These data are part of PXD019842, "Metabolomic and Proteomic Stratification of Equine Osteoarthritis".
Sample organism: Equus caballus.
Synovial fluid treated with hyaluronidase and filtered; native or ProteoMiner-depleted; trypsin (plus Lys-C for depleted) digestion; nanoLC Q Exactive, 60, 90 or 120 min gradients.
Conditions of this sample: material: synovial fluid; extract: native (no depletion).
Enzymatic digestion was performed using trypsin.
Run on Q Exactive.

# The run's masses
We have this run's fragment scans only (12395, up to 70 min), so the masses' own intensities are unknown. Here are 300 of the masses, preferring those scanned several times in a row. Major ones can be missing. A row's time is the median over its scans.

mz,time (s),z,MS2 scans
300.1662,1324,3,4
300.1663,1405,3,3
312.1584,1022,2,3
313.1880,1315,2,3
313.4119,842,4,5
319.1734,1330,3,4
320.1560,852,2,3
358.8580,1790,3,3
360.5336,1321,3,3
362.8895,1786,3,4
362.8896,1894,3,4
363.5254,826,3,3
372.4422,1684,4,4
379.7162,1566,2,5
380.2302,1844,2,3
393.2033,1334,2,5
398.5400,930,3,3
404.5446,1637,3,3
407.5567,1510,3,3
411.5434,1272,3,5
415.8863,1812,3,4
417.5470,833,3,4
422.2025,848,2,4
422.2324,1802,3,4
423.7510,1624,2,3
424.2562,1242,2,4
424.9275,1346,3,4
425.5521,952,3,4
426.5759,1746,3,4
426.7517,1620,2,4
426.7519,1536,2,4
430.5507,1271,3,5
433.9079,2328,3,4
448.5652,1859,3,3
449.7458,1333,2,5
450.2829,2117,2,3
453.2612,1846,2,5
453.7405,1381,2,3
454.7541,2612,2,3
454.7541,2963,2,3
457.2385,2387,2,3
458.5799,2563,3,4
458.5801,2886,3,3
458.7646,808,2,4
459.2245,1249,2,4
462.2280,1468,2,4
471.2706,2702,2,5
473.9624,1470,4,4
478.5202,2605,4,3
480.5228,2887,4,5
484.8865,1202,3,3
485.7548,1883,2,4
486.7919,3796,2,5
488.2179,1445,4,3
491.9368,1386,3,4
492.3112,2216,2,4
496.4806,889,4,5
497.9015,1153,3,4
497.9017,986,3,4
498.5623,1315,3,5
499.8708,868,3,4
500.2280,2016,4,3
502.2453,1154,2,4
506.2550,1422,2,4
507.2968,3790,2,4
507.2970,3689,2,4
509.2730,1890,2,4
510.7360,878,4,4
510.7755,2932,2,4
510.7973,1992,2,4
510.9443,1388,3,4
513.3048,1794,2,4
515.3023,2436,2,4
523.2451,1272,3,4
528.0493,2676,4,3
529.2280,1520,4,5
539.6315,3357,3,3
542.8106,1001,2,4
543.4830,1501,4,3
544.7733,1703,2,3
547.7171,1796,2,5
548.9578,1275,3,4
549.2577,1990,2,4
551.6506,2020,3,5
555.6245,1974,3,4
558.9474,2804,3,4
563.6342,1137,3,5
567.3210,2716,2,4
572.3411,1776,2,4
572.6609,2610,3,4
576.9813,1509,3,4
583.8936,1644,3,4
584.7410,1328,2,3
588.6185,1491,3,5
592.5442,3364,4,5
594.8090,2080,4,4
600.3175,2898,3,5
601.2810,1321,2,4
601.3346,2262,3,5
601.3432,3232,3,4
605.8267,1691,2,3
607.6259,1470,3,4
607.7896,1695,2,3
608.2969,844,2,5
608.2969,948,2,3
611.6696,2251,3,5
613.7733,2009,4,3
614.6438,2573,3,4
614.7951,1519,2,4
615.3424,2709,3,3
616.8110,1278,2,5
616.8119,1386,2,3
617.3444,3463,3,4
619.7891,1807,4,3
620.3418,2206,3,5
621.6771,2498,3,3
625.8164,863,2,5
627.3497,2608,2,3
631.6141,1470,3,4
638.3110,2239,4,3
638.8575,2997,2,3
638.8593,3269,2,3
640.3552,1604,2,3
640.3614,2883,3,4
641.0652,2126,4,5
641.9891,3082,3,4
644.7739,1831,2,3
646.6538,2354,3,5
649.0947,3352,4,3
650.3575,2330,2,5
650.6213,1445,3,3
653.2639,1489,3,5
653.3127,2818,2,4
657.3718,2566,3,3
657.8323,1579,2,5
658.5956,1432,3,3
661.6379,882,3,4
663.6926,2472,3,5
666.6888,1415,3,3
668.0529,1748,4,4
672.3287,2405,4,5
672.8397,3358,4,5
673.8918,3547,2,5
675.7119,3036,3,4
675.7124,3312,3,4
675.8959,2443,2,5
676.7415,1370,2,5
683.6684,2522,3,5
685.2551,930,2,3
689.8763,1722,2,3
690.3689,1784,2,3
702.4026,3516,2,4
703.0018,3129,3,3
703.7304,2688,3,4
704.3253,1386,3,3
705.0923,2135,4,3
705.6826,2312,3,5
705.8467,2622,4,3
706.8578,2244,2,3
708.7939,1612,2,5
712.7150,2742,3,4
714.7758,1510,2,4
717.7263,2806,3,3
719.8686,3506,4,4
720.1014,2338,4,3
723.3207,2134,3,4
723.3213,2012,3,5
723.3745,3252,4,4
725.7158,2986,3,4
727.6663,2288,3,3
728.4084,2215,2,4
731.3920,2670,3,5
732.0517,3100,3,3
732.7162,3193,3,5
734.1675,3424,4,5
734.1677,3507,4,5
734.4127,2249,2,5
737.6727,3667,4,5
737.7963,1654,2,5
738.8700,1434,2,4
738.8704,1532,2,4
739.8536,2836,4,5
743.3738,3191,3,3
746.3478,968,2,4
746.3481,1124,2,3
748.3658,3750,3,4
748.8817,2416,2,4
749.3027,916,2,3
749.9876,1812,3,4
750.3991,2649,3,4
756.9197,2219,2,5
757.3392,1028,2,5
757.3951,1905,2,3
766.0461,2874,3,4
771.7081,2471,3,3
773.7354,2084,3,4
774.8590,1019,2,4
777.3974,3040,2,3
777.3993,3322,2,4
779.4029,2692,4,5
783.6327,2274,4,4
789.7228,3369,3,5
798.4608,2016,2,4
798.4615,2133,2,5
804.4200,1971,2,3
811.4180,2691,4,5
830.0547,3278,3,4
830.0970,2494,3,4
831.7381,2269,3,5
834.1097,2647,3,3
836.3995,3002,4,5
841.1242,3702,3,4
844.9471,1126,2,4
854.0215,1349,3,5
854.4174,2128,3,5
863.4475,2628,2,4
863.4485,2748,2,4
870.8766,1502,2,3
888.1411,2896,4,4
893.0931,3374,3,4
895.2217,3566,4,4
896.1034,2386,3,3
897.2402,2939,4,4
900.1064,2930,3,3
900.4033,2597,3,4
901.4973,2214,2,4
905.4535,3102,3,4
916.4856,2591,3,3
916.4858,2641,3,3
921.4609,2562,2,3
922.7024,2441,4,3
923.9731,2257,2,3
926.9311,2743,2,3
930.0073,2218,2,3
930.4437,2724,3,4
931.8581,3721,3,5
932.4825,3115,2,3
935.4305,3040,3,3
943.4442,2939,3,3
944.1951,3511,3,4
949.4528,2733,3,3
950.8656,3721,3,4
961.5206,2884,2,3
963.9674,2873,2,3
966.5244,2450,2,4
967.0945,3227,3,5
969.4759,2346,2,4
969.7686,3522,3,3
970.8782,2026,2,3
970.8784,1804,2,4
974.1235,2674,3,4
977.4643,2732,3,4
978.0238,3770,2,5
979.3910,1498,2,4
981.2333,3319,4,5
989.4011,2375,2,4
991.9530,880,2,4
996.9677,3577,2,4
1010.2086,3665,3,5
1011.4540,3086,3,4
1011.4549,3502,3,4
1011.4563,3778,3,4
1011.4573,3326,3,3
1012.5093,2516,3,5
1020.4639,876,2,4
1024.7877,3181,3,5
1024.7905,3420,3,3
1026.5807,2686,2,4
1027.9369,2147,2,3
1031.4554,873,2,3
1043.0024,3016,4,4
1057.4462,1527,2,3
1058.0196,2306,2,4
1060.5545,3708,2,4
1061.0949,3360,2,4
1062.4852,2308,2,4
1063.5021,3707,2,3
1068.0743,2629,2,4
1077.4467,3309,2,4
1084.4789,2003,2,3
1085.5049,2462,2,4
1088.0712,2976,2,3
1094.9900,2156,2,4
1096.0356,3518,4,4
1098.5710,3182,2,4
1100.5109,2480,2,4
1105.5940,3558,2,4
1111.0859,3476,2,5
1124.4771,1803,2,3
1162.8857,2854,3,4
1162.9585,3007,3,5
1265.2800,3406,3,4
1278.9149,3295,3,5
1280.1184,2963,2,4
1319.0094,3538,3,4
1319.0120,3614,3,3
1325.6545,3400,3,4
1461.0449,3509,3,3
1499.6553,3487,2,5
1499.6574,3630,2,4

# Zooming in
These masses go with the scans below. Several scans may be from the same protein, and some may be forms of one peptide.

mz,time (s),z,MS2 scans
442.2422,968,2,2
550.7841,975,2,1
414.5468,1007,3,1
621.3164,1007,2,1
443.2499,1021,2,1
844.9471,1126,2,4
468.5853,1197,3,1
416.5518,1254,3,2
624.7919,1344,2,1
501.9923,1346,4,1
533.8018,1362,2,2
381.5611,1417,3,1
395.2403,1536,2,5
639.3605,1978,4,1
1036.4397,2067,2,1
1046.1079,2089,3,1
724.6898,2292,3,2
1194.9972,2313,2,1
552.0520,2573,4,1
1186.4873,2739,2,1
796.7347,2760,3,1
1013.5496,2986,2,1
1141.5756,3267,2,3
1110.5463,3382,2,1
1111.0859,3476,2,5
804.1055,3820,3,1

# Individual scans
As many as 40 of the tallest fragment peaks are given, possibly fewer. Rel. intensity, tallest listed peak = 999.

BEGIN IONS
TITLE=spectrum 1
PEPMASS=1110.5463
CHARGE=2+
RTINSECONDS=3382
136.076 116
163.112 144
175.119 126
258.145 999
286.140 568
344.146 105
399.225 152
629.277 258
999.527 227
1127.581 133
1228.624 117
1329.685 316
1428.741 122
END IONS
Interpreted peaks:
m/z 136.076: imm. Y
m/z 175.119: y1
m/z 258.145: a3
m/z 286.140: b3
m/z 344.146: internal LDD
m/z 399.225: b4
m/z 629.277: b6
m/z 999.527: y9
m/z 1127.581: y10
m/z 1228.624: y11
m/z 1329.685: y12
m/z 1428.741: y13
Best hit: GDILDDYVTTQGASLFTFTR (90%)
Protein: Plasminogen (PLG, A0A9L0SQ87)

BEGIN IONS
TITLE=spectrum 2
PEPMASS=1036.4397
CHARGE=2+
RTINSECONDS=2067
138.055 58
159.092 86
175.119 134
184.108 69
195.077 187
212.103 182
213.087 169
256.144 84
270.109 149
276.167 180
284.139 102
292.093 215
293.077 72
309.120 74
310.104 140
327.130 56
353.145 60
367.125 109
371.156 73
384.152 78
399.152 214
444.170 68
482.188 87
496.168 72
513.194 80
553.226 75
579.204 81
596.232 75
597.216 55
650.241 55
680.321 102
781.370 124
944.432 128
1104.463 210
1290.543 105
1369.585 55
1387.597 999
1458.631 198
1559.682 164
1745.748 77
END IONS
Interpreted peaks:
m/z 159.092: imm. W
m/z 175.119: y1
m/z 184.108: a2
m/z 195.077: b2-NH3
m/z 212.103: b2
m/z 213.087: internal PD
m/z 256.144: internal PW-CO
m/z 270.109: internal PDG
m/z 276.167: y2
m/z 284.139: internal PW
m/z 309.120: b3-H2O
m/z 310.104: b3-NH3
m/z 327.130: b3
m/z 367.125: b4-NH3
m/z 384.152: b4
m/z 399.152: internal PDGE
m/z 444.170: internal PWC[Carbamidomethyl]
m/z 496.168: b5-NH3
m/z 513.194: b5
m/z 596.232: b6-H2O
m/z 597.216: b6-NH3
m/z 680.321: y6
m/z 781.370: y7
m/z 944.432: y8
m/z 1104.463: y9
m/z 1290.543: y10
m/z 1369.585: y11-H2O
m/z 1387.597: y11
m/z 1458.631: y12
m/z 1559.682: y13
m/z 1745.748: y15
Best hit: NPDGETAPWC[Carbamidomethyl]YTTSSETR (99%)
Protein: Plasminogen (PLG, A0A9L0SQ87)

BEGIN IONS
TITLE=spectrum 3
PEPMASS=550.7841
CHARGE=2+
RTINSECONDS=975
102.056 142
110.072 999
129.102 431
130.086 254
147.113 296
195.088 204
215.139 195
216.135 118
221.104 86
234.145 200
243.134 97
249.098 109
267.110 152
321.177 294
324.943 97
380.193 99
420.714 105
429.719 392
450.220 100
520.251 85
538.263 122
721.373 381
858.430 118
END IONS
Interpreted peaks:
m/z 102.056: imm. E
m/z 110.072: imm. H
m/z 129.102: y1-H2O
m/z 130.086: y1-NH3
m/z 147.113: y1
m/z 195.088: internal HG
m/z 215.139: a2
m/z 216.135: y2-H2O
m/z 234.145: y2
m/z 243.134: b2
m/z 249.098: internal EH-H2O
m/z 267.110: internal EH
m/z 321.177: y3
m/z 380.193: b3
m/z 420.714: y8-H2O++
m/z 429.719: y8++
m/z 450.220: y4
m/z 520.251: b5-H2O
m/z 538.263: b5
m/z 721.373: y7
m/z 858.430: y8
Best hit: IEHGTIESSK (99%)
Protein: Complement factor H (CFH, F7E3H8)

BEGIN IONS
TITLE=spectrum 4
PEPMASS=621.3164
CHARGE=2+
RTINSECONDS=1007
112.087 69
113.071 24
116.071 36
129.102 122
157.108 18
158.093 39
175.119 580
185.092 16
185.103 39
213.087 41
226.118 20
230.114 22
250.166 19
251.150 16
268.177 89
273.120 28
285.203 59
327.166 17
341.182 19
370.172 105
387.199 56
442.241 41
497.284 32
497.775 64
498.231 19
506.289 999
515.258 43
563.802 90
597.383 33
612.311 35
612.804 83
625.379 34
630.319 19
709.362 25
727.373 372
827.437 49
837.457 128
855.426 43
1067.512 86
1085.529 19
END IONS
Interpreted peaks:
m/z 112.087: imm. R-NH3
m/z 157.108: y1-H2O
m/z 158.093: y1-NH3
m/z 175.119: y1
m/z 185.092: internal PS
m/z 213.087: internal PD
m/z 273.120: y2-NH3
m/z 285.203: internal KR
m/z 341.182: internal PSGV
m/z 370.172: y3-NH3
m/z 387.199: y3
m/z 442.241: y8++
m/z 497.284: y9-H2O++
m/z 497.775: y9-NH3++
m/z 498.231: b4-NH3
m/z 506.289: y9++
m/z 515.258: b4
m/z 563.802: y10++
m/z 612.311: b5
m/z 612.804: precursor-NH3++
m/z 630.319: y6
m/z 709.362: y7-H2O
m/z 727.373: y7
m/z 827.437: a8
m/z 855.426: b8
m/z 1067.512: b10
Best hit: DN[Deamidated]KRPSGVPDR (99%)
Protein: a variant or close relative of Immmunoglobulin lambda light chain variable region (IGL, A0A0A1E981)

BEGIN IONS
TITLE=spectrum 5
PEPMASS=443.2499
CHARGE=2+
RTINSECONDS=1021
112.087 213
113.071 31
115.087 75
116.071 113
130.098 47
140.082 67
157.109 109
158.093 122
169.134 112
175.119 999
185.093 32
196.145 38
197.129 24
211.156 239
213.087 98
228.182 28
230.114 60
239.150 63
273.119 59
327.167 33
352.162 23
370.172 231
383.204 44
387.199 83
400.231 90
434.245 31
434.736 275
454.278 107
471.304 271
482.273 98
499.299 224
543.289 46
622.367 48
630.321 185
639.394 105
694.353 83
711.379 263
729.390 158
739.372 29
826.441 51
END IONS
Interpreted peaks:
m/z 112.087: imm. R-NH3
m/z 157.109: y1-H2O
m/z 158.093: y1-NH3
m/z 169.134: internal VP-CO
m/z 175.119: y1
m/z 185.093: internal PD-CO
m/z 197.129: internal VP
m/z 213.087: internal PD
m/z 228.182: a2
m/z 239.150: b2-NH3
m/z 273.119: y2-NH3
m/z 370.172: y3-NH3
m/z 383.204: b4-NH3
m/z 387.199: y3
m/z 400.231: b4
m/z 434.245: precursor-H2O++
m/z 434.736: precursor-NH3++
m/z 471.304: a5
m/z 482.273: b5-NH3
m/z 499.299: b5
m/z 543.289: y5
m/z 630.321: y6
m/z 694.353: b7-NH3
m/z 711.379: b7
m/z 729.390: y7
Best hit: RVSGVPDR (99%)
Protein: a variant or close relative of Immmunoglobulin lambda light chain variable region (IGL, A0A0A1E6K4)

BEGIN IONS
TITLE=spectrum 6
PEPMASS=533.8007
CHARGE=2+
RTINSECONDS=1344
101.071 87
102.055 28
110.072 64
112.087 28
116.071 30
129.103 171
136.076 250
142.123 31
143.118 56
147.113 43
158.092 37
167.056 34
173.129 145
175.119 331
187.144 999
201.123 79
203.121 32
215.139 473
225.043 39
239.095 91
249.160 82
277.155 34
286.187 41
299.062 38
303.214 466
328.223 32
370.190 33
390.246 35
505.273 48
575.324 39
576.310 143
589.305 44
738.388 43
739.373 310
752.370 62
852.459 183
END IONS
Interpreted peaks:
m/z 112.087: imm. R-NH3
m/z 136.076: imm. Y
m/z 158.092: y1-NH3
m/z 175.119: y1
m/z 187.144: a2
m/z 215.139: b2
m/z 249.160: internal IY-CO
m/z 277.155: internal IY
m/z 286.187: y2-NH3
m/z 303.214: y2
m/z 328.223: b3
m/z 370.190: y6++
m/z 505.273: y4
m/z 576.310: y5
m/z 739.373: y6
m/z 852.459: y7
Best hit: TLIYASN[Deamidated]KR (99%)
Protein: a variant or close relative of Immmunoglobulin lambda light chain variable region (IGL, A0A0A1E6K4)

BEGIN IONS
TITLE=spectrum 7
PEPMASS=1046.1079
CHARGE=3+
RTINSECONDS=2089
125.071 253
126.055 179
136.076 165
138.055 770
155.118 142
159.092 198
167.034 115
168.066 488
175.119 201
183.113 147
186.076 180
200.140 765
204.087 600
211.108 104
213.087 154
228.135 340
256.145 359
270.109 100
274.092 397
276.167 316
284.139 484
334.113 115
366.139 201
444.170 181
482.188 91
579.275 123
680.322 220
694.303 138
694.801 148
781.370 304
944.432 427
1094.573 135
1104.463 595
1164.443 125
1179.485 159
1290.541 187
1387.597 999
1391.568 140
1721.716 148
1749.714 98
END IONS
Against scan 2, the neutral mass is about 1064.44 Da heavier. Shared peaks include that scan's y1, y2, y6, y7, y8, y9, y10 and y11. Shifted by that mass: scan 2's b3 to 1391.568 (b11 here).
Interpreted peaks:
m/z 136.076: imm. Y
m/z 159.092: imm. W
m/z 175.119: y1
m/z 200.140: a2
m/z 211.108: b2-NH3
m/z 213.087: internal PD
m/z 228.135: b2
m/z 256.145: internal PW-CO
m/z 270.109: internal PDG
m/z 276.167: y2
m/z 284.139: internal PW
m/z 444.170: internal PWC[Carbamidomethyl]
m/z 579.275: y5
m/z 680.322: y6
m/z 694.303: y11++
m/z 694.801: y11++ isotope
m/z 781.370: y7
m/z 944.432: y8
m/z 1104.463: y9
m/z 1179.485: b9
m/z 1290.541: y10
m/z 1387.597: y11
m/z 1391.568: b11
m/z 1721.716: a15
m/z 1749.714: b15
Best hit: NLDENYC[Carbamidomethyl]RNPDGETAPWC[Carbamidomethyl]YTTSSETR (90%)
Protein: Plasminogen (PLG, A0A9L0SQ87)

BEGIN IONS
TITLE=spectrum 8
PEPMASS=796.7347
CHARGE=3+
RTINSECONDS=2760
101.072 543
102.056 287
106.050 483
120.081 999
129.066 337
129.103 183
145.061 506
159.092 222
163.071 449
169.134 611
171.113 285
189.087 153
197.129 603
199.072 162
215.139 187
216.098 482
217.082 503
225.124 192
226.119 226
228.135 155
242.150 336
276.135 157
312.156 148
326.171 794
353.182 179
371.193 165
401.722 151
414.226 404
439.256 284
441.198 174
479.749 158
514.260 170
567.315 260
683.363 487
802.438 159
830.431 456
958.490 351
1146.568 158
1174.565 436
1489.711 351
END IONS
Interpreted peaks:
m/z 101.072: imm. Q
m/z 102.056: imm. E
m/z 106.050: y1
m/z 120.081: imm. F
m/z 129.066: internal AG
m/z 145.061: y2-H2O
m/z 159.092: imm. W
m/z 163.071: y2
m/z 169.134: internal PV-CO
m/z 171.113: internal VA
m/z 189.087: internal SE-CO
m/z 197.129: internal PV
m/z 199.072: internal SE-H2O
m/z 216.098: y3-H2O
m/z 217.082: internal SE
m/z 228.135: internal QV
m/z 242.150: internal LQ
m/z 276.135: internal FQ
m/z 312.156: internal DPV
m/z 326.171: internal PVE
m/z 353.182: internal ELQ-H2O
m/z 371.193: internal ELQ
m/z 414.226: b3
m/z 439.256: internal PVEL
m/z 441.198: internal DPVE
m/z 479.749: b8++
m/z 514.260: b9-H2O++
m/z 567.315: internal PVELQ
m/z 683.363: b6
m/z 802.438: y8
m/z 830.431: b7
m/z 958.490: b8
m/z 1146.568: a10
m/z 1174.565: b10
m/z 1489.711: b13
Best hit: AWRPTAFQSELSDPVELQVAGS (90%)
Protein: Alpha-1-B glycoprotein (A1BG, F6VJR6)

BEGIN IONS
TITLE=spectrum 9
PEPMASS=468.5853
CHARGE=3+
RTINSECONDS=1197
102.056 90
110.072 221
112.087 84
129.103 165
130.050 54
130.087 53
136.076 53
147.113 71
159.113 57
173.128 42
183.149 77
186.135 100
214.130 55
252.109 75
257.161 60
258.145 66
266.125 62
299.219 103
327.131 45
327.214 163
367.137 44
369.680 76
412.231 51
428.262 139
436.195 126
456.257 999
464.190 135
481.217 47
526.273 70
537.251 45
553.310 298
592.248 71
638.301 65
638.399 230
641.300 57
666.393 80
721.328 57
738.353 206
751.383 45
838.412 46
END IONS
Interpreted peaks:
m/z 102.056: imm. E
m/z 110.072: imm. H
m/z 112.087: imm. R-NH3
m/z 129.103: y1-H2O
m/z 130.087: y1-NH3
m/z 147.113: y1
m/z 186.135: a1
m/z 214.130: b1
m/z 252.109: internal NH
m/z 257.161: y2-H2O
m/z 258.145: y2-NH3
m/z 266.125: internal HQ
m/z 299.219: a2
m/z 327.131: internal PDN
m/z 327.214: b2
m/z 367.137: internal DNH
m/z 369.680: y6++
m/z 412.231: y3
m/z 428.262: a3
m/z 456.257: b3
m/z 464.190: internal PDNH
m/z 526.273: y4
m/z 553.310: b4
m/z 592.248: internal PDNHQ
m/z 638.399: a5
m/z 641.300: y5
m/z 666.393: b5
m/z 721.328: y6-NH3
m/z 738.353: y6
Best hit: [Carbamidomethyl]-RIEPIPDNHQK (85%)
Protein: Immunoglobulin heavy constant mu (IGHM, A0A3Q2I9S7) (or a close relative)

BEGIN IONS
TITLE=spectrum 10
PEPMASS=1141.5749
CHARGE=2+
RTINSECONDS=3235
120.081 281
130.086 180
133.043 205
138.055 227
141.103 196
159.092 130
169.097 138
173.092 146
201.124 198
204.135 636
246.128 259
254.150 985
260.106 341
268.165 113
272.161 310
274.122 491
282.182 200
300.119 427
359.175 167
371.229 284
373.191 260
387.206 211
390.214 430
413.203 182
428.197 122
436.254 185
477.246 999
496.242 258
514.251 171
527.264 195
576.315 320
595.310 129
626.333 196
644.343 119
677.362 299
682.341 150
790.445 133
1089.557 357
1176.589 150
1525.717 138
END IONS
Interpreted peaks: no assignments
Best hit: no confident match

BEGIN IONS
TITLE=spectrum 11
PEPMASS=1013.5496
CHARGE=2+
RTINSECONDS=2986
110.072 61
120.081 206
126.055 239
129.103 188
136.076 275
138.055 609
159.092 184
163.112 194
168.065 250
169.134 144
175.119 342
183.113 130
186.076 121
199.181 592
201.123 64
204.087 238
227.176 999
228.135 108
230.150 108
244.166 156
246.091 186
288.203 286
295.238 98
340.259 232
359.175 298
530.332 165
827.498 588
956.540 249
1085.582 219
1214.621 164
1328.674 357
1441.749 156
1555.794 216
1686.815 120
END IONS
Interpreted peaks:
m/z 175.119: y1
m/z 183.113: internal TV-H2O
m/z 199.181: a2
m/z 201.123: internal TV
m/z 227.176: b2
m/z 228.135: internal NL
m/z 246.091: internal MN
m/z 288.203: y2
m/z 340.259: b3
m/z 359.175: internal LMN
m/z 530.332: y4
m/z 827.498: y7
m/z 956.540: y8
m/z 1085.582: y9
m/z 1214.621: y10
m/z 1328.674: y11
m/z 1441.749: y12
m/z 1555.794: y13
Best hit: ILLMNLNEEEPTVLELR (99%)
Protein: Paraoxonase (PON1, F7DTV1)

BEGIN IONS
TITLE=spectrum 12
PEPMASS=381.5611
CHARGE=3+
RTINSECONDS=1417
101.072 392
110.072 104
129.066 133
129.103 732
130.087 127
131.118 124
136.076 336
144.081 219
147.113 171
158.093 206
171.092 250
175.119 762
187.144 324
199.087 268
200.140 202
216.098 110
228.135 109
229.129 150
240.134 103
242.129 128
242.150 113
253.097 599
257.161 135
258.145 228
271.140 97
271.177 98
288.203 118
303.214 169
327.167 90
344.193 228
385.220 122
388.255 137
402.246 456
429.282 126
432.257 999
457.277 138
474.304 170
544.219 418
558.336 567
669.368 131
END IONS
Interpreted peaks:
m/z 101.072: imm. Q
m/z 158.093: y1-NH3
m/z 175.119: y1
m/z 271.140: internal GVN
m/z 271.177: y2-NH3
m/z 288.203: y2
m/z 327.167: b3-NH3
m/z 344.193: b3
m/z 385.220: y3-NH3
m/z 402.246: y3
m/z 429.282: a4
m/z 457.277: b4
m/z 558.336: y5
m/z 669.368: y6-NH3
Best hit: KTNIQGVNLR (99%)
Protein: C4a anaphylatoxin (LOC100059239, A0A9L0R7H5)

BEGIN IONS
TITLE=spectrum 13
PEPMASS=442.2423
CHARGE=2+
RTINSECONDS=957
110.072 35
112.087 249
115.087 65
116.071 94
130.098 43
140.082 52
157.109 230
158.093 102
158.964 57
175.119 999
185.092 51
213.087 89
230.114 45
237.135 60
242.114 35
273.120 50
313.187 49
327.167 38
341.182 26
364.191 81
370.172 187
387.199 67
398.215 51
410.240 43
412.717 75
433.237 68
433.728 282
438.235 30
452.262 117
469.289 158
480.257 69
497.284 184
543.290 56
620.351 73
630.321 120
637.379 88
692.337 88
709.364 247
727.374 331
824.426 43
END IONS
Compared with scan 4, this peptide measures about 358.15 Da lighter. Shared peaks include that scan's y1, y3, y6 and y7. Moved by the same mass: scan 4's b8 to 497.284 (b5 here), b10 to 709.364 (b7 here).
Interpreted peaks:
m/z 112.087: imm. R-NH3
m/z 157.109: y1-H2O
m/z 158.093: y1-NH3
m/z 175.119: y1
m/z 185.092: internal PS
m/z 213.087: internal PD
m/z 237.135: b2-NH3
m/z 242.114: internal PSG
m/z 273.120: y2-NH3
m/z 341.182: internal PSGV
m/z 364.191: y7++
m/z 370.172: y3-NH3
m/z 387.199: y3
m/z 398.215: b4
m/z 433.237: precursor-H2O++
m/z 433.728: precursor-NH3++
m/z 438.235: internal PSGVP
m/z 469.289: a5
m/z 480.257: b5-NH3
m/z 497.284: b5
m/z 543.290: y5
m/z 630.321: y6
m/z 692.337: b7-NH3
m/z 709.364: b7
m/z 727.374: y7
Best hit: RPSGVPDR (99%)
Protein: a variant or close relative of Immmunoglobulin lambda light chain variable region (IGL, A0A0A1E981)

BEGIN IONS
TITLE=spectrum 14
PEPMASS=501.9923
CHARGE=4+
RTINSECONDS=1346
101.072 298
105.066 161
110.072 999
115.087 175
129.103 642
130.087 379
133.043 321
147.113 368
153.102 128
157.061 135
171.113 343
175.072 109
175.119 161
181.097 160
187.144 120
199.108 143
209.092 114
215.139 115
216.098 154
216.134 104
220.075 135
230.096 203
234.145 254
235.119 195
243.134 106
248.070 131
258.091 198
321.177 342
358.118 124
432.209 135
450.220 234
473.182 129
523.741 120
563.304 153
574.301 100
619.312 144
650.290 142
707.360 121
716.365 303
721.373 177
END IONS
Relative to scan 3, this peptide measures about 904.39 Da heavier. The peaks in common include that scan's y1, y2, y3, y4 and y7.
Interpreted peaks:
m/z 101.072: imm. Q
m/z 110.072: imm. H
m/z 129.103: y1-H2O
m/z 130.087: y1-NH3
m/z 133.043: imm. C(cam)
m/z 147.113: y1
m/z 157.061: internal SS-H2O
m/z 171.113: a2
m/z 175.072: internal SS
m/z 181.097: b2-H2O
m/z 187.144: internal TI-CO
m/z 199.108: b2
m/z 215.139: internal TI
m/z 216.098: internal SQ
m/z 216.134: y2-H2O
m/z 220.075: internal C[Carbamidomethyl]S-CO
m/z 230.096: internal PC[Carbamidomethyl]-CO
m/z 234.145: y2
m/z 235.119: internal PH
m/z 243.134: internal IE
m/z 248.070: internal C[Carbamidomethyl]S
m/z 258.091: internal PC[Carbamidomethyl]
m/z 321.177: y3
m/z 432.209: y4-H2O
m/z 450.220: y4
m/z 473.182: internal PC[Carbamidomethyl]SQ
m/z 563.304: y5
m/z 574.301: internal PPHIE
m/z 619.312: y11++
m/z 707.360: y13-H2O++
m/z 716.365: y13++
m/z 721.373: y7
Best hit: TPC[Carbamidomethyl]SQPPHIEHGTIESSK (99%)
Protein: Complement factor H (CFH, F7E3H8)

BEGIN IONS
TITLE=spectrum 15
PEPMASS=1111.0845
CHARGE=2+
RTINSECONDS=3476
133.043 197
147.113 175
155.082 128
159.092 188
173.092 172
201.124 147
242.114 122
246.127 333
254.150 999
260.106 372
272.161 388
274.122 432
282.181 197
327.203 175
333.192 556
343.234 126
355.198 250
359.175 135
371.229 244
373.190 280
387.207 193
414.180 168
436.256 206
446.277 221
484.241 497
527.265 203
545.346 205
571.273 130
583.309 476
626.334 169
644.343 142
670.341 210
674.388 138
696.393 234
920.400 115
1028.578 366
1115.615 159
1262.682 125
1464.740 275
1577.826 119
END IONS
Interpreted peaks:
m/z 133.043: imm. C(cam)
m/z 147.113: y1
m/z 155.082: b2-H2O
m/z 159.092: imm. W
m/z 173.092: b2
m/z 201.124: internal TV
m/z 242.114: internal PSG
m/z 246.127: internal C[Carbamidomethyl]L-CO
m/z 254.150: b3-H2O
m/z 260.106: internal VC[Carbamidomethyl]
m/z 272.161: b3
m/z 274.122: internal C[Carbamidomethyl]L
m/z 333.192: y2
m/z 343.234: a4
m/z 355.198: internal PSGL
m/z 359.175: internal VVC[Carbamidomethyl]
m/z 371.229: b4
m/z 373.190: internal VC[Carbamidomethyl]L
m/z 387.207: internal C[Carbamidomethyl]LI
m/z 446.277: y3
m/z 484.241: internal PSGLE
m/z 545.346: y4
m/z 583.309: internal PSGLEV
m/z 626.334: b6-H2O
m/z 644.343: b6
m/z 674.388: y5
m/z 1028.578: y9
m/z 1115.615: y10
m/z 1262.682: y11
m/z 1464.740: y13
m/z 1577.826: y14
Best hit: ATVVC[Carbamidomethyl]LISDFSPSGLEVIWK (99%)
Protein: Immmunoglobulin lambda light chain variable region (IGL, A0A0A1E6K4)

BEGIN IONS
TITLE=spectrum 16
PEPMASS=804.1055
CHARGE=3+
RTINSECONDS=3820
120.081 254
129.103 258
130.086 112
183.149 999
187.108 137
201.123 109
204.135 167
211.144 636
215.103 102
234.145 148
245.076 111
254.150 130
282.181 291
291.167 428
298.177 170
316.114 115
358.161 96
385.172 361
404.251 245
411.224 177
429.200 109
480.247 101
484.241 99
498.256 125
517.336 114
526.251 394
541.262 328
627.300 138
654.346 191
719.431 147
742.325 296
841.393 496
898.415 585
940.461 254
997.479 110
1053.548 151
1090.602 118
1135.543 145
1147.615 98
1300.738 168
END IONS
Interpreted peaks: no assignments
Best hit: unidentified

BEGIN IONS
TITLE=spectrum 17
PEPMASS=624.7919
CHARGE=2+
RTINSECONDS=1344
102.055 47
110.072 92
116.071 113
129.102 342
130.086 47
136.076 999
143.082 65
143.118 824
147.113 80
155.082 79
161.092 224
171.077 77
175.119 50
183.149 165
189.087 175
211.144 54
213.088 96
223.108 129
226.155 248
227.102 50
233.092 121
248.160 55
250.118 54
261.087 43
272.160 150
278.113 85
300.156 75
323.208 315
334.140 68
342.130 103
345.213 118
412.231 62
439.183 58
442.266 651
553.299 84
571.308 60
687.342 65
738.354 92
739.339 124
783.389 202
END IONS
Interpreted peaks:
m/z 102.055: y1-H2O
m/z 136.076: imm. Y
m/z 161.092: a2
m/z 171.077: b2-H2O
m/z 189.087: b2
m/z 213.088: internal PD
m/z 226.155: internal PK
m/z 227.102: internal EP
m/z 248.160: y2
m/z 250.118: internal YN-CO
m/z 278.113: internal YN
m/z 323.208: internal PPK
m/z 334.140: b3-H2O
m/z 342.130: internal PDE
m/z 345.213: y3
m/z 439.183: internal PDEP
m/z 442.266: y4
m/z 553.299: y5-H2O
m/z 571.308: y5
m/z 783.389: y7
Best hit: TSYNPDEPPKT (99%)
Protein: Fibrinogen gamma chain (FGG, F6W2Y1)

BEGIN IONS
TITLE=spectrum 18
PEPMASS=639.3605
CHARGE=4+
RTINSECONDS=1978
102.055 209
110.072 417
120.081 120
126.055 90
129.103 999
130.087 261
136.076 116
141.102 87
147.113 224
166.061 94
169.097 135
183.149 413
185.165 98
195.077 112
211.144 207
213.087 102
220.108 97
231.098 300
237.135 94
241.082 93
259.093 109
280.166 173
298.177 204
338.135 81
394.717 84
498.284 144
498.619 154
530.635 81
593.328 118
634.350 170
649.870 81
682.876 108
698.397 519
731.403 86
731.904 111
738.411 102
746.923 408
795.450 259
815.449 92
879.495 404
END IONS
Interpreted peaks:
m/z 102.055: a1
m/z 129.103: y1-H2O
m/z 130.087: y1-NH3
m/z 136.076: imm. Y
m/z 141.102: internal PA-CO
m/z 147.113: y1
m/z 169.097: internal PA
m/z 183.149: internal PL-CO
m/z 211.144: internal PL
m/z 231.098: a2
m/z 241.082: b2-H2O
m/z 259.093: b2
m/z 298.177: y3-NH3
m/z 338.135: b3-H2O
m/z 498.284: y14+++
m/z 498.619: y14+++ isotope
m/z 530.635: y15+++
m/z 593.328: y11++
m/z 649.870: y12++
m/z 698.397: y13++
m/z 738.411: y14-NH3++
m/z 746.923: y14++
m/z 795.450: y15++
m/z 879.495: y17++
Best hit: EEPLSLKPAPPPISGPGYRPRPAK (90%)
Protein: Fibrinogen beta chain (FGB, F6PH38)

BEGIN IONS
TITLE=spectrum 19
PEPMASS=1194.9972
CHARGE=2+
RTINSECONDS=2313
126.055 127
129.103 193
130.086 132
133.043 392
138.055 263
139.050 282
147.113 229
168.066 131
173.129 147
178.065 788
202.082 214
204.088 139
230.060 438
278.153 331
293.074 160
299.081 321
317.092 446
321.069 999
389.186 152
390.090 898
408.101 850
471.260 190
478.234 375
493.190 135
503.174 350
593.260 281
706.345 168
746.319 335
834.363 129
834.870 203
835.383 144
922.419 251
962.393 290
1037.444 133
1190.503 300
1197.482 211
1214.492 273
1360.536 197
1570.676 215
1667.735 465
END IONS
Interpreted peaks:
m/z 129.103: y1-H2O
m/z 130.086: y1-NH3
m/z 133.043: a1
m/z 147.113: y1
m/z 202.082: internal NS
m/z 278.153: y2
m/z 293.074: a2
m/z 321.069: b2
m/z 389.186: y3-H2O
m/z 390.090: b3-H2O
m/z 408.101: b3
m/z 471.260: internal PPLY
m/z 478.234: y4
m/z 503.174: b4-H2O
m/z 593.260: y5
m/z 706.345: y6
m/z 746.319: internal PPLYC[Carbamidomethyl]D
m/z 834.363: y14++
m/z 834.870: y14++ isotope
m/z 835.383: y7
m/z 922.419: y8
m/z 1037.444: y9
m/z 1197.482: y10
m/z 1360.536: y11
m/z 1570.676: y13
m/z 1667.735: y14
Best hit: C[Carbamidomethyl]C[Carbamidomethyl]SINSPPLYC[Carbamidomethyl]DSEIDAEMK (99%)
Protein: Vitamin D-binding protein (GC, F6T0P6)

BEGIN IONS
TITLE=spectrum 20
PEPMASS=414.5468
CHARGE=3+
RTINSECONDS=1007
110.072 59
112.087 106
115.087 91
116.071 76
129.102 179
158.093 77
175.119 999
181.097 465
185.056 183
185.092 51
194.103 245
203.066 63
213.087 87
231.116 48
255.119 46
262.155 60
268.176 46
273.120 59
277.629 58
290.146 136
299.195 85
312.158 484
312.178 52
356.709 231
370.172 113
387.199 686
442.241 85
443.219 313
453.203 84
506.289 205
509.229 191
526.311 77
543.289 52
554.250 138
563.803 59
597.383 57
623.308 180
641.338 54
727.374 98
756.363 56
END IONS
The same neutral mass as scan 4, in a different charge state and at about the same time. The peaks in common include that scan's y1, y3, y7, y8++, y9++ and y10++.
Interpreted peaks:
m/z 112.087: imm. R-NH3
m/z 158.093: y1-NH3
m/z 175.119: y1
m/z 185.092: internal PS
m/z 194.103: y3++
m/z 203.066: a2
m/z 213.087: internal PD
m/z 273.120: y2-NH3
m/z 290.146: y2
m/z 312.158: internal VPD
m/z 370.172: y3-NH3
m/z 387.199: y3
m/z 442.241: y8++
m/z 506.289: y9++
m/z 543.289: y5
m/z 563.803: y10++
m/z 727.374: y7
m/z 756.363: b7
Best hit: DN[Deamidated]KRPSGVPDR (99%)
Protein: a variant or close relative of Immmunoglobulin lambda light chain variable region (IGL, A0A0A1E981)

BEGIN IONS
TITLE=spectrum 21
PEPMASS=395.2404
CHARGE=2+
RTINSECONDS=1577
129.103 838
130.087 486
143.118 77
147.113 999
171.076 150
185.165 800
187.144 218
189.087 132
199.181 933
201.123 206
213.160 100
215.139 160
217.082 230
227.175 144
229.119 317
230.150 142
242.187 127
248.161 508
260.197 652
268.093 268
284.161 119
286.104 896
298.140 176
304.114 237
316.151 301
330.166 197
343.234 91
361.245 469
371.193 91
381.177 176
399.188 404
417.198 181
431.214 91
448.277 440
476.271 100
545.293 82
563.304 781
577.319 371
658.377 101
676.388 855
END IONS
Interpreted peaks:
m/z 129.103: y1-H2O
m/z 130.087: y1-NH3
m/z 147.113: y1
m/z 171.076: internal ST-H2O
m/z 187.144: internal TL-CO
m/z 189.087: internal ST
m/z 199.181: a2
m/z 201.123: internal LD-CO
m/z 215.139: internal TL
m/z 227.175: b2
m/z 229.119: internal LD
m/z 242.187: y2-H2O
m/z 260.197: y2
m/z 286.104: internal DST-H2O
m/z 298.140: internal LDS-H2O
m/z 304.114: internal DST
m/z 316.151: internal LDS
m/z 343.234: y3-H2O
m/z 361.245: y3
m/z 417.198: internal LDST
m/z 448.277: y4
m/z 545.293: y5-H2O
m/z 563.304: y5
m/z 658.377: y6-H2O
m/z 676.388: y6
Best hit: ILDSTLK (70%); alternatively IVTDLTK (20%)
The evidence is split between these peptides.
Protein: Vitamin D-binding protein (GC, F6T0P6), if the peptide is right

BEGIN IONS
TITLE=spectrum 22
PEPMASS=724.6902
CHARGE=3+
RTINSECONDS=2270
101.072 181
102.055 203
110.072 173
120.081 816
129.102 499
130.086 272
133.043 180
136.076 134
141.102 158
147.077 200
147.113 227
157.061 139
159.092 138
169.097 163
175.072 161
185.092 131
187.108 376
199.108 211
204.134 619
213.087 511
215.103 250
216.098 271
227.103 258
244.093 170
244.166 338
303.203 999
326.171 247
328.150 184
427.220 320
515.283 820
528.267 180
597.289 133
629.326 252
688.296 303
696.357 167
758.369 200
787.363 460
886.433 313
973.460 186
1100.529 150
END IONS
Interpreted peaks:
m/z 101.072: imm. Q
m/z 102.055: imm. E
m/z 133.043: imm. C(cam)
m/z 185.092: internal PD-CO
m/z 187.108: y1-NH3
m/z 199.108: b2
m/z 204.134: y1
m/z 213.087: internal PD
m/z 215.103: internal VD
m/z 216.098: internal SQ
m/z 227.103: internal PE
m/z 244.093: internal EN
m/z 303.203: y2
m/z 326.171: internal PEV
m/z 328.150: b3
m/z 427.220: b4
m/z 515.283: y4
m/z 528.267: b5
m/z 629.326: y5
m/z 688.296: b6
m/z 758.369: y6
m/z 787.363: b7
m/z 886.433: b8
m/z 973.460: y8
m/z 1100.529: b10
Best hit: TPEVTC[Carbamidomethyl]VVVDVSQENPDVK[Carbamidomethyl] (25%); alternatively TPEVTC[Carbamidomethyl]VVVDVSQENPD[Carbamidomethyl]VK (25%)
Positional isomers that this scan does not fully resolve.
Protein: Immunoglobulin heavy constant mu (IGHM, A0A3Q2I9S7), if the peptide is right

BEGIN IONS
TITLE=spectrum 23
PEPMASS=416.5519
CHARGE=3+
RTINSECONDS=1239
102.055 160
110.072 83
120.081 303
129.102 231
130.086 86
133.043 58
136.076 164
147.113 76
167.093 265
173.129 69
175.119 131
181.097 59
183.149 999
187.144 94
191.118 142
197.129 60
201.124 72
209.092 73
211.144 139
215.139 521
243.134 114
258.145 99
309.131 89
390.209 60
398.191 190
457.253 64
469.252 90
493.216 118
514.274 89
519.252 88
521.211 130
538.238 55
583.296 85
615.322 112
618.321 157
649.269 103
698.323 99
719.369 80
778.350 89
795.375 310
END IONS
Interpreted peaks:
m/z 102.055: imm. E
m/z 110.072: imm. H
m/z 129.102: y1-H2O
m/z 130.086: y1-NH3
m/z 147.113: y1
m/z 215.139: a2
m/z 243.134: b2
m/z 258.145: y2-NH3
m/z 398.191: y6++
m/z 469.252: y3
m/z 521.211: internal PDNH[Carbamidomethyl]
m/z 583.296: y4
m/z 649.269: internal PDNH[Carbamidomethyl]Q
m/z 698.323: y5
m/z 778.350: y6-NH3
m/z 795.375: y6
Best hit: IEPIPDNH[Carbamidomethyl]QK (75%)
Protein: Immunoglobulin heavy constant mu (IGHM, A0A3Q2I9S7) (or a close relative), if the peptide is right

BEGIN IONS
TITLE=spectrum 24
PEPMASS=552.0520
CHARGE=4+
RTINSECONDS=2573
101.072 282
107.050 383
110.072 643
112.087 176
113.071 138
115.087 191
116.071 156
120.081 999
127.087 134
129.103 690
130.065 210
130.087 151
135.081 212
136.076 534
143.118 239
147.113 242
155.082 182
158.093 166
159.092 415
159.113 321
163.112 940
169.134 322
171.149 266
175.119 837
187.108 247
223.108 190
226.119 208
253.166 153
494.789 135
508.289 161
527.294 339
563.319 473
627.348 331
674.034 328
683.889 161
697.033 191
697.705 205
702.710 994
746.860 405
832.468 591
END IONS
Interpreted peaks:
m/z 101.072: imm. Q
m/z 110.072: imm. H
m/z 112.087: imm. R-NH3
m/z 120.081: imm. F
m/z 136.076: imm. Y
m/z 158.093: y1-NH3
m/z 159.092: imm. W
m/z 159.113: a2
m/z 175.119: y1
m/z 187.108: b2
m/z 226.119: internal PQ
m/z 494.789: y8++
m/z 508.289: y4
m/z 563.319: y9++
m/z 627.348: y10++
m/z 683.889: y11++
m/z 702.710: y16+++
m/z 832.468: y7
Best hit: VSYRWFLQHRPQVGYIR (99%)
Protein: Thrombospondin-4 (THBS4, F7E0P3)

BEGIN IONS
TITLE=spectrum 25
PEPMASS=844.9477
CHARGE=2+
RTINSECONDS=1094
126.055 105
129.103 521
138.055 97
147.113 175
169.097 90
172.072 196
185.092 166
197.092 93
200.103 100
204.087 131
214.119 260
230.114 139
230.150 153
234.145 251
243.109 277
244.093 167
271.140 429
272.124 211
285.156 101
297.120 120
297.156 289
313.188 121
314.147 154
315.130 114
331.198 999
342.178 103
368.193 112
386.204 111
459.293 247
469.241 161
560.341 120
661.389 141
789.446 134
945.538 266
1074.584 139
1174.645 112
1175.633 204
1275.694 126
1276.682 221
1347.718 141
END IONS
Interpreted peaks:
m/z 129.103: y1-H2O
m/z 147.113: y1
m/z 172.072: internal NG
m/z 185.092: internal PS
m/z 197.092: b2-NH3
m/z 200.103: internal GAA
m/z 214.119: b2
m/z 230.114: internal QT
m/z 230.150: internal TK
m/z 234.145: y2
m/z 243.109: internal NGA
m/z 271.140: b3
m/z 285.156: internal GVQ
m/z 313.188: y3-H2O
m/z 314.147: internal NGAA
m/z 331.198: y3
m/z 342.178: b4
m/z 386.204: internal GVQT
m/z 459.293: y4
m/z 560.341: y5
m/z 661.389: y6
m/z 789.446: y7
m/z 945.538: y9
m/z 1074.584: y10
m/z 1175.633: y11
m/z 1276.682: y12
m/z 1347.718: y13
Best hit: VNGAATTQ[Deamidated]GVQTTKPSK (99%)
Protein: Immmunoglobulin lambda light chain variable region (IGL, A0A0A1E981)

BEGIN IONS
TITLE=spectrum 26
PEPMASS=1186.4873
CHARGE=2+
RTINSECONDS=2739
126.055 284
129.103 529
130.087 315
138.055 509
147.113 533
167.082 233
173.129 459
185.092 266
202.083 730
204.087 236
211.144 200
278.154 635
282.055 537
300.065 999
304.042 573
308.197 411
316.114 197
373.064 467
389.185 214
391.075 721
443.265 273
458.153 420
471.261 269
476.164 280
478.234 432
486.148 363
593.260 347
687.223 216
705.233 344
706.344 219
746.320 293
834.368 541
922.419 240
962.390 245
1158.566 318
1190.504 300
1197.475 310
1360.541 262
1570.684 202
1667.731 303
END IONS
Against scan 19, the neutral mass is about 17.02 Da lighter. The peaks in common include scan 19's y5, y6, y8, y10, y11, y13, y14 and y14++. Moved by the same mass: that scan's b2 to 304.042, b3 to 391.075.
Interpreted peaks:
m/z 129.103: y1-H2O
m/z 130.087: y1-NH3
m/z 147.113: y1
m/z 167.082: internal SP-H2O
m/z 185.092: internal SP
m/z 202.083: internal NS
m/z 211.144: internal PL
m/z 278.154: y2
m/z 304.042: b2
m/z 308.197: internal PPL
m/z 316.114: internal DAE
m/z 373.064: b3-H2O
m/z 389.185: y3-H2O
m/z 391.075: b3
m/z 471.261: internal PPLY
m/z 478.234: y4
m/z 486.148: b4-H2O
m/z 593.260: y5
m/z 687.223: b6-H2O
m/z 705.233: b6
m/z 706.344: y6
m/z 746.320: internal PPLYC[Carbamidomethyl]D
m/z 834.368: y14++
m/z 922.419: y8
m/z 1197.475: y10
m/z 1360.541: y11
m/z 1570.684: y13
m/z 1667.731: y14
Best hit: C[Pyro-carbamidomethyl]C[Carbamidomethyl]SINSPPLYC[Carbamidomethyl]DSEIDAEMK (90%)
Protein: Vitamin D-binding protein (GC, F6T0P6)

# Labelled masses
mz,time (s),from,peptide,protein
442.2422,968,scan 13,RPSGVPDR,a variant or close relative of IGL
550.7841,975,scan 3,IEHGTIESSK,CFH
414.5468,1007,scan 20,DN[Deamidated]KRPSGVPDR,a variant or close relative of IGL
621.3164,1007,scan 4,DN[Deamidated]KRPSGVPDR,a variant or close relative of IGL
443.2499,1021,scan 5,RVSGVPDR,a variant or close relative of IGL
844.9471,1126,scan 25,VNGAATTQ[Deamidated]GVQTTKPSK,IGL
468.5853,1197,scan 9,[Carbamidomethyl]-RIEPIPDNHQK,IGHM (or a close relative)
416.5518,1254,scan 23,IEPIPDNH[Carbamidomethyl]QK (uncertain),"IGHM (or a close relative), if the peptide is right"
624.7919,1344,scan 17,TSYNPDEPPKT,FGG
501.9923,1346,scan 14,TPC[Carbamidomethyl]SQPPHIEHGTIESSK,CFH
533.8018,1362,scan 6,TLIYASN[Deamidated]KR,a variant or close relative of IGL
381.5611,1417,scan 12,KTNIQGVNLR,C4a anaphylatoxin (A0A9L0R7H5)
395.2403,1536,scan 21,ILDSTLK (uncertain),"Vitamin D-binding protein (F6T0P6), if the peptide is right"
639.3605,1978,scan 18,EEPLSLKPAPPPISGPGYRPRPAK,FGB
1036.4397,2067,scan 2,NPDGETAPWC[Carbamidomethyl]YTTSSETR,PLG
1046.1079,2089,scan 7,NLDENYC[Carbamidomethyl]RNPDGETAPWC[Carbamidomethyl]YTTSSETR,PLG
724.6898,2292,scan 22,TPEVTC[Carbamidomethyl]VVVDVSQENPDVK[Carbamidomethyl] (only a guess),"IGHM, if the peptide is right"
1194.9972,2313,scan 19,C[Carbamidomethyl]C[Carbamidomethyl]SINSPPLYC[Carbamidomethyl]DSEIDAEMK,Vitamin D-binding protein (F6T0P6)
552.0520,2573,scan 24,VSYRWFLQHRPQVGYIR,THBS4
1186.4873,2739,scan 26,C[Pyro-carbamidomethyl]C[Carbamidomethyl]SINSPPLYC[Carbamidomethyl]DSEIDAEMK,Vitamin D-binding protein (F6T0P6)
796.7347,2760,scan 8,AWRPTAFQSELSDPVELQVAGS,A1BG
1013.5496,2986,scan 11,ILLMNLNEEEPTVLELR,PON1
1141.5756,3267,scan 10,unknown,-
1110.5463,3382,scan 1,GDILDDYVTTQGASLFTFTR,PLG
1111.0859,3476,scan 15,ATVVC[Carbamidomethyl]LISDFSPSGLEVIWK,IGL
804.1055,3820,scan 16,unknown,-

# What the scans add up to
- Scans 1, 2 and 7: 3 peptides of Plasminogen (PLG, A0A9L0SQ87). These scans cover residues 86-105 and 385-410 of its 878 residues.
- Scans 3 and 14: 2 peptides of Complement factor H (CFH, F7E3H8). These scans cover residues 874-891 of its 1192 residues.
- Scans 4, 13, 20 and 25: 3 peptides of Immmunoglobulin lambda light chain variable region (IGL, A0A0A1E981) or of its close relatives.
- Scans 5, 6 and 15: 3 peptides of Immmunoglobulin lambda light chain variable region (IGL, A0A0A1E6K4) or of its close relatives.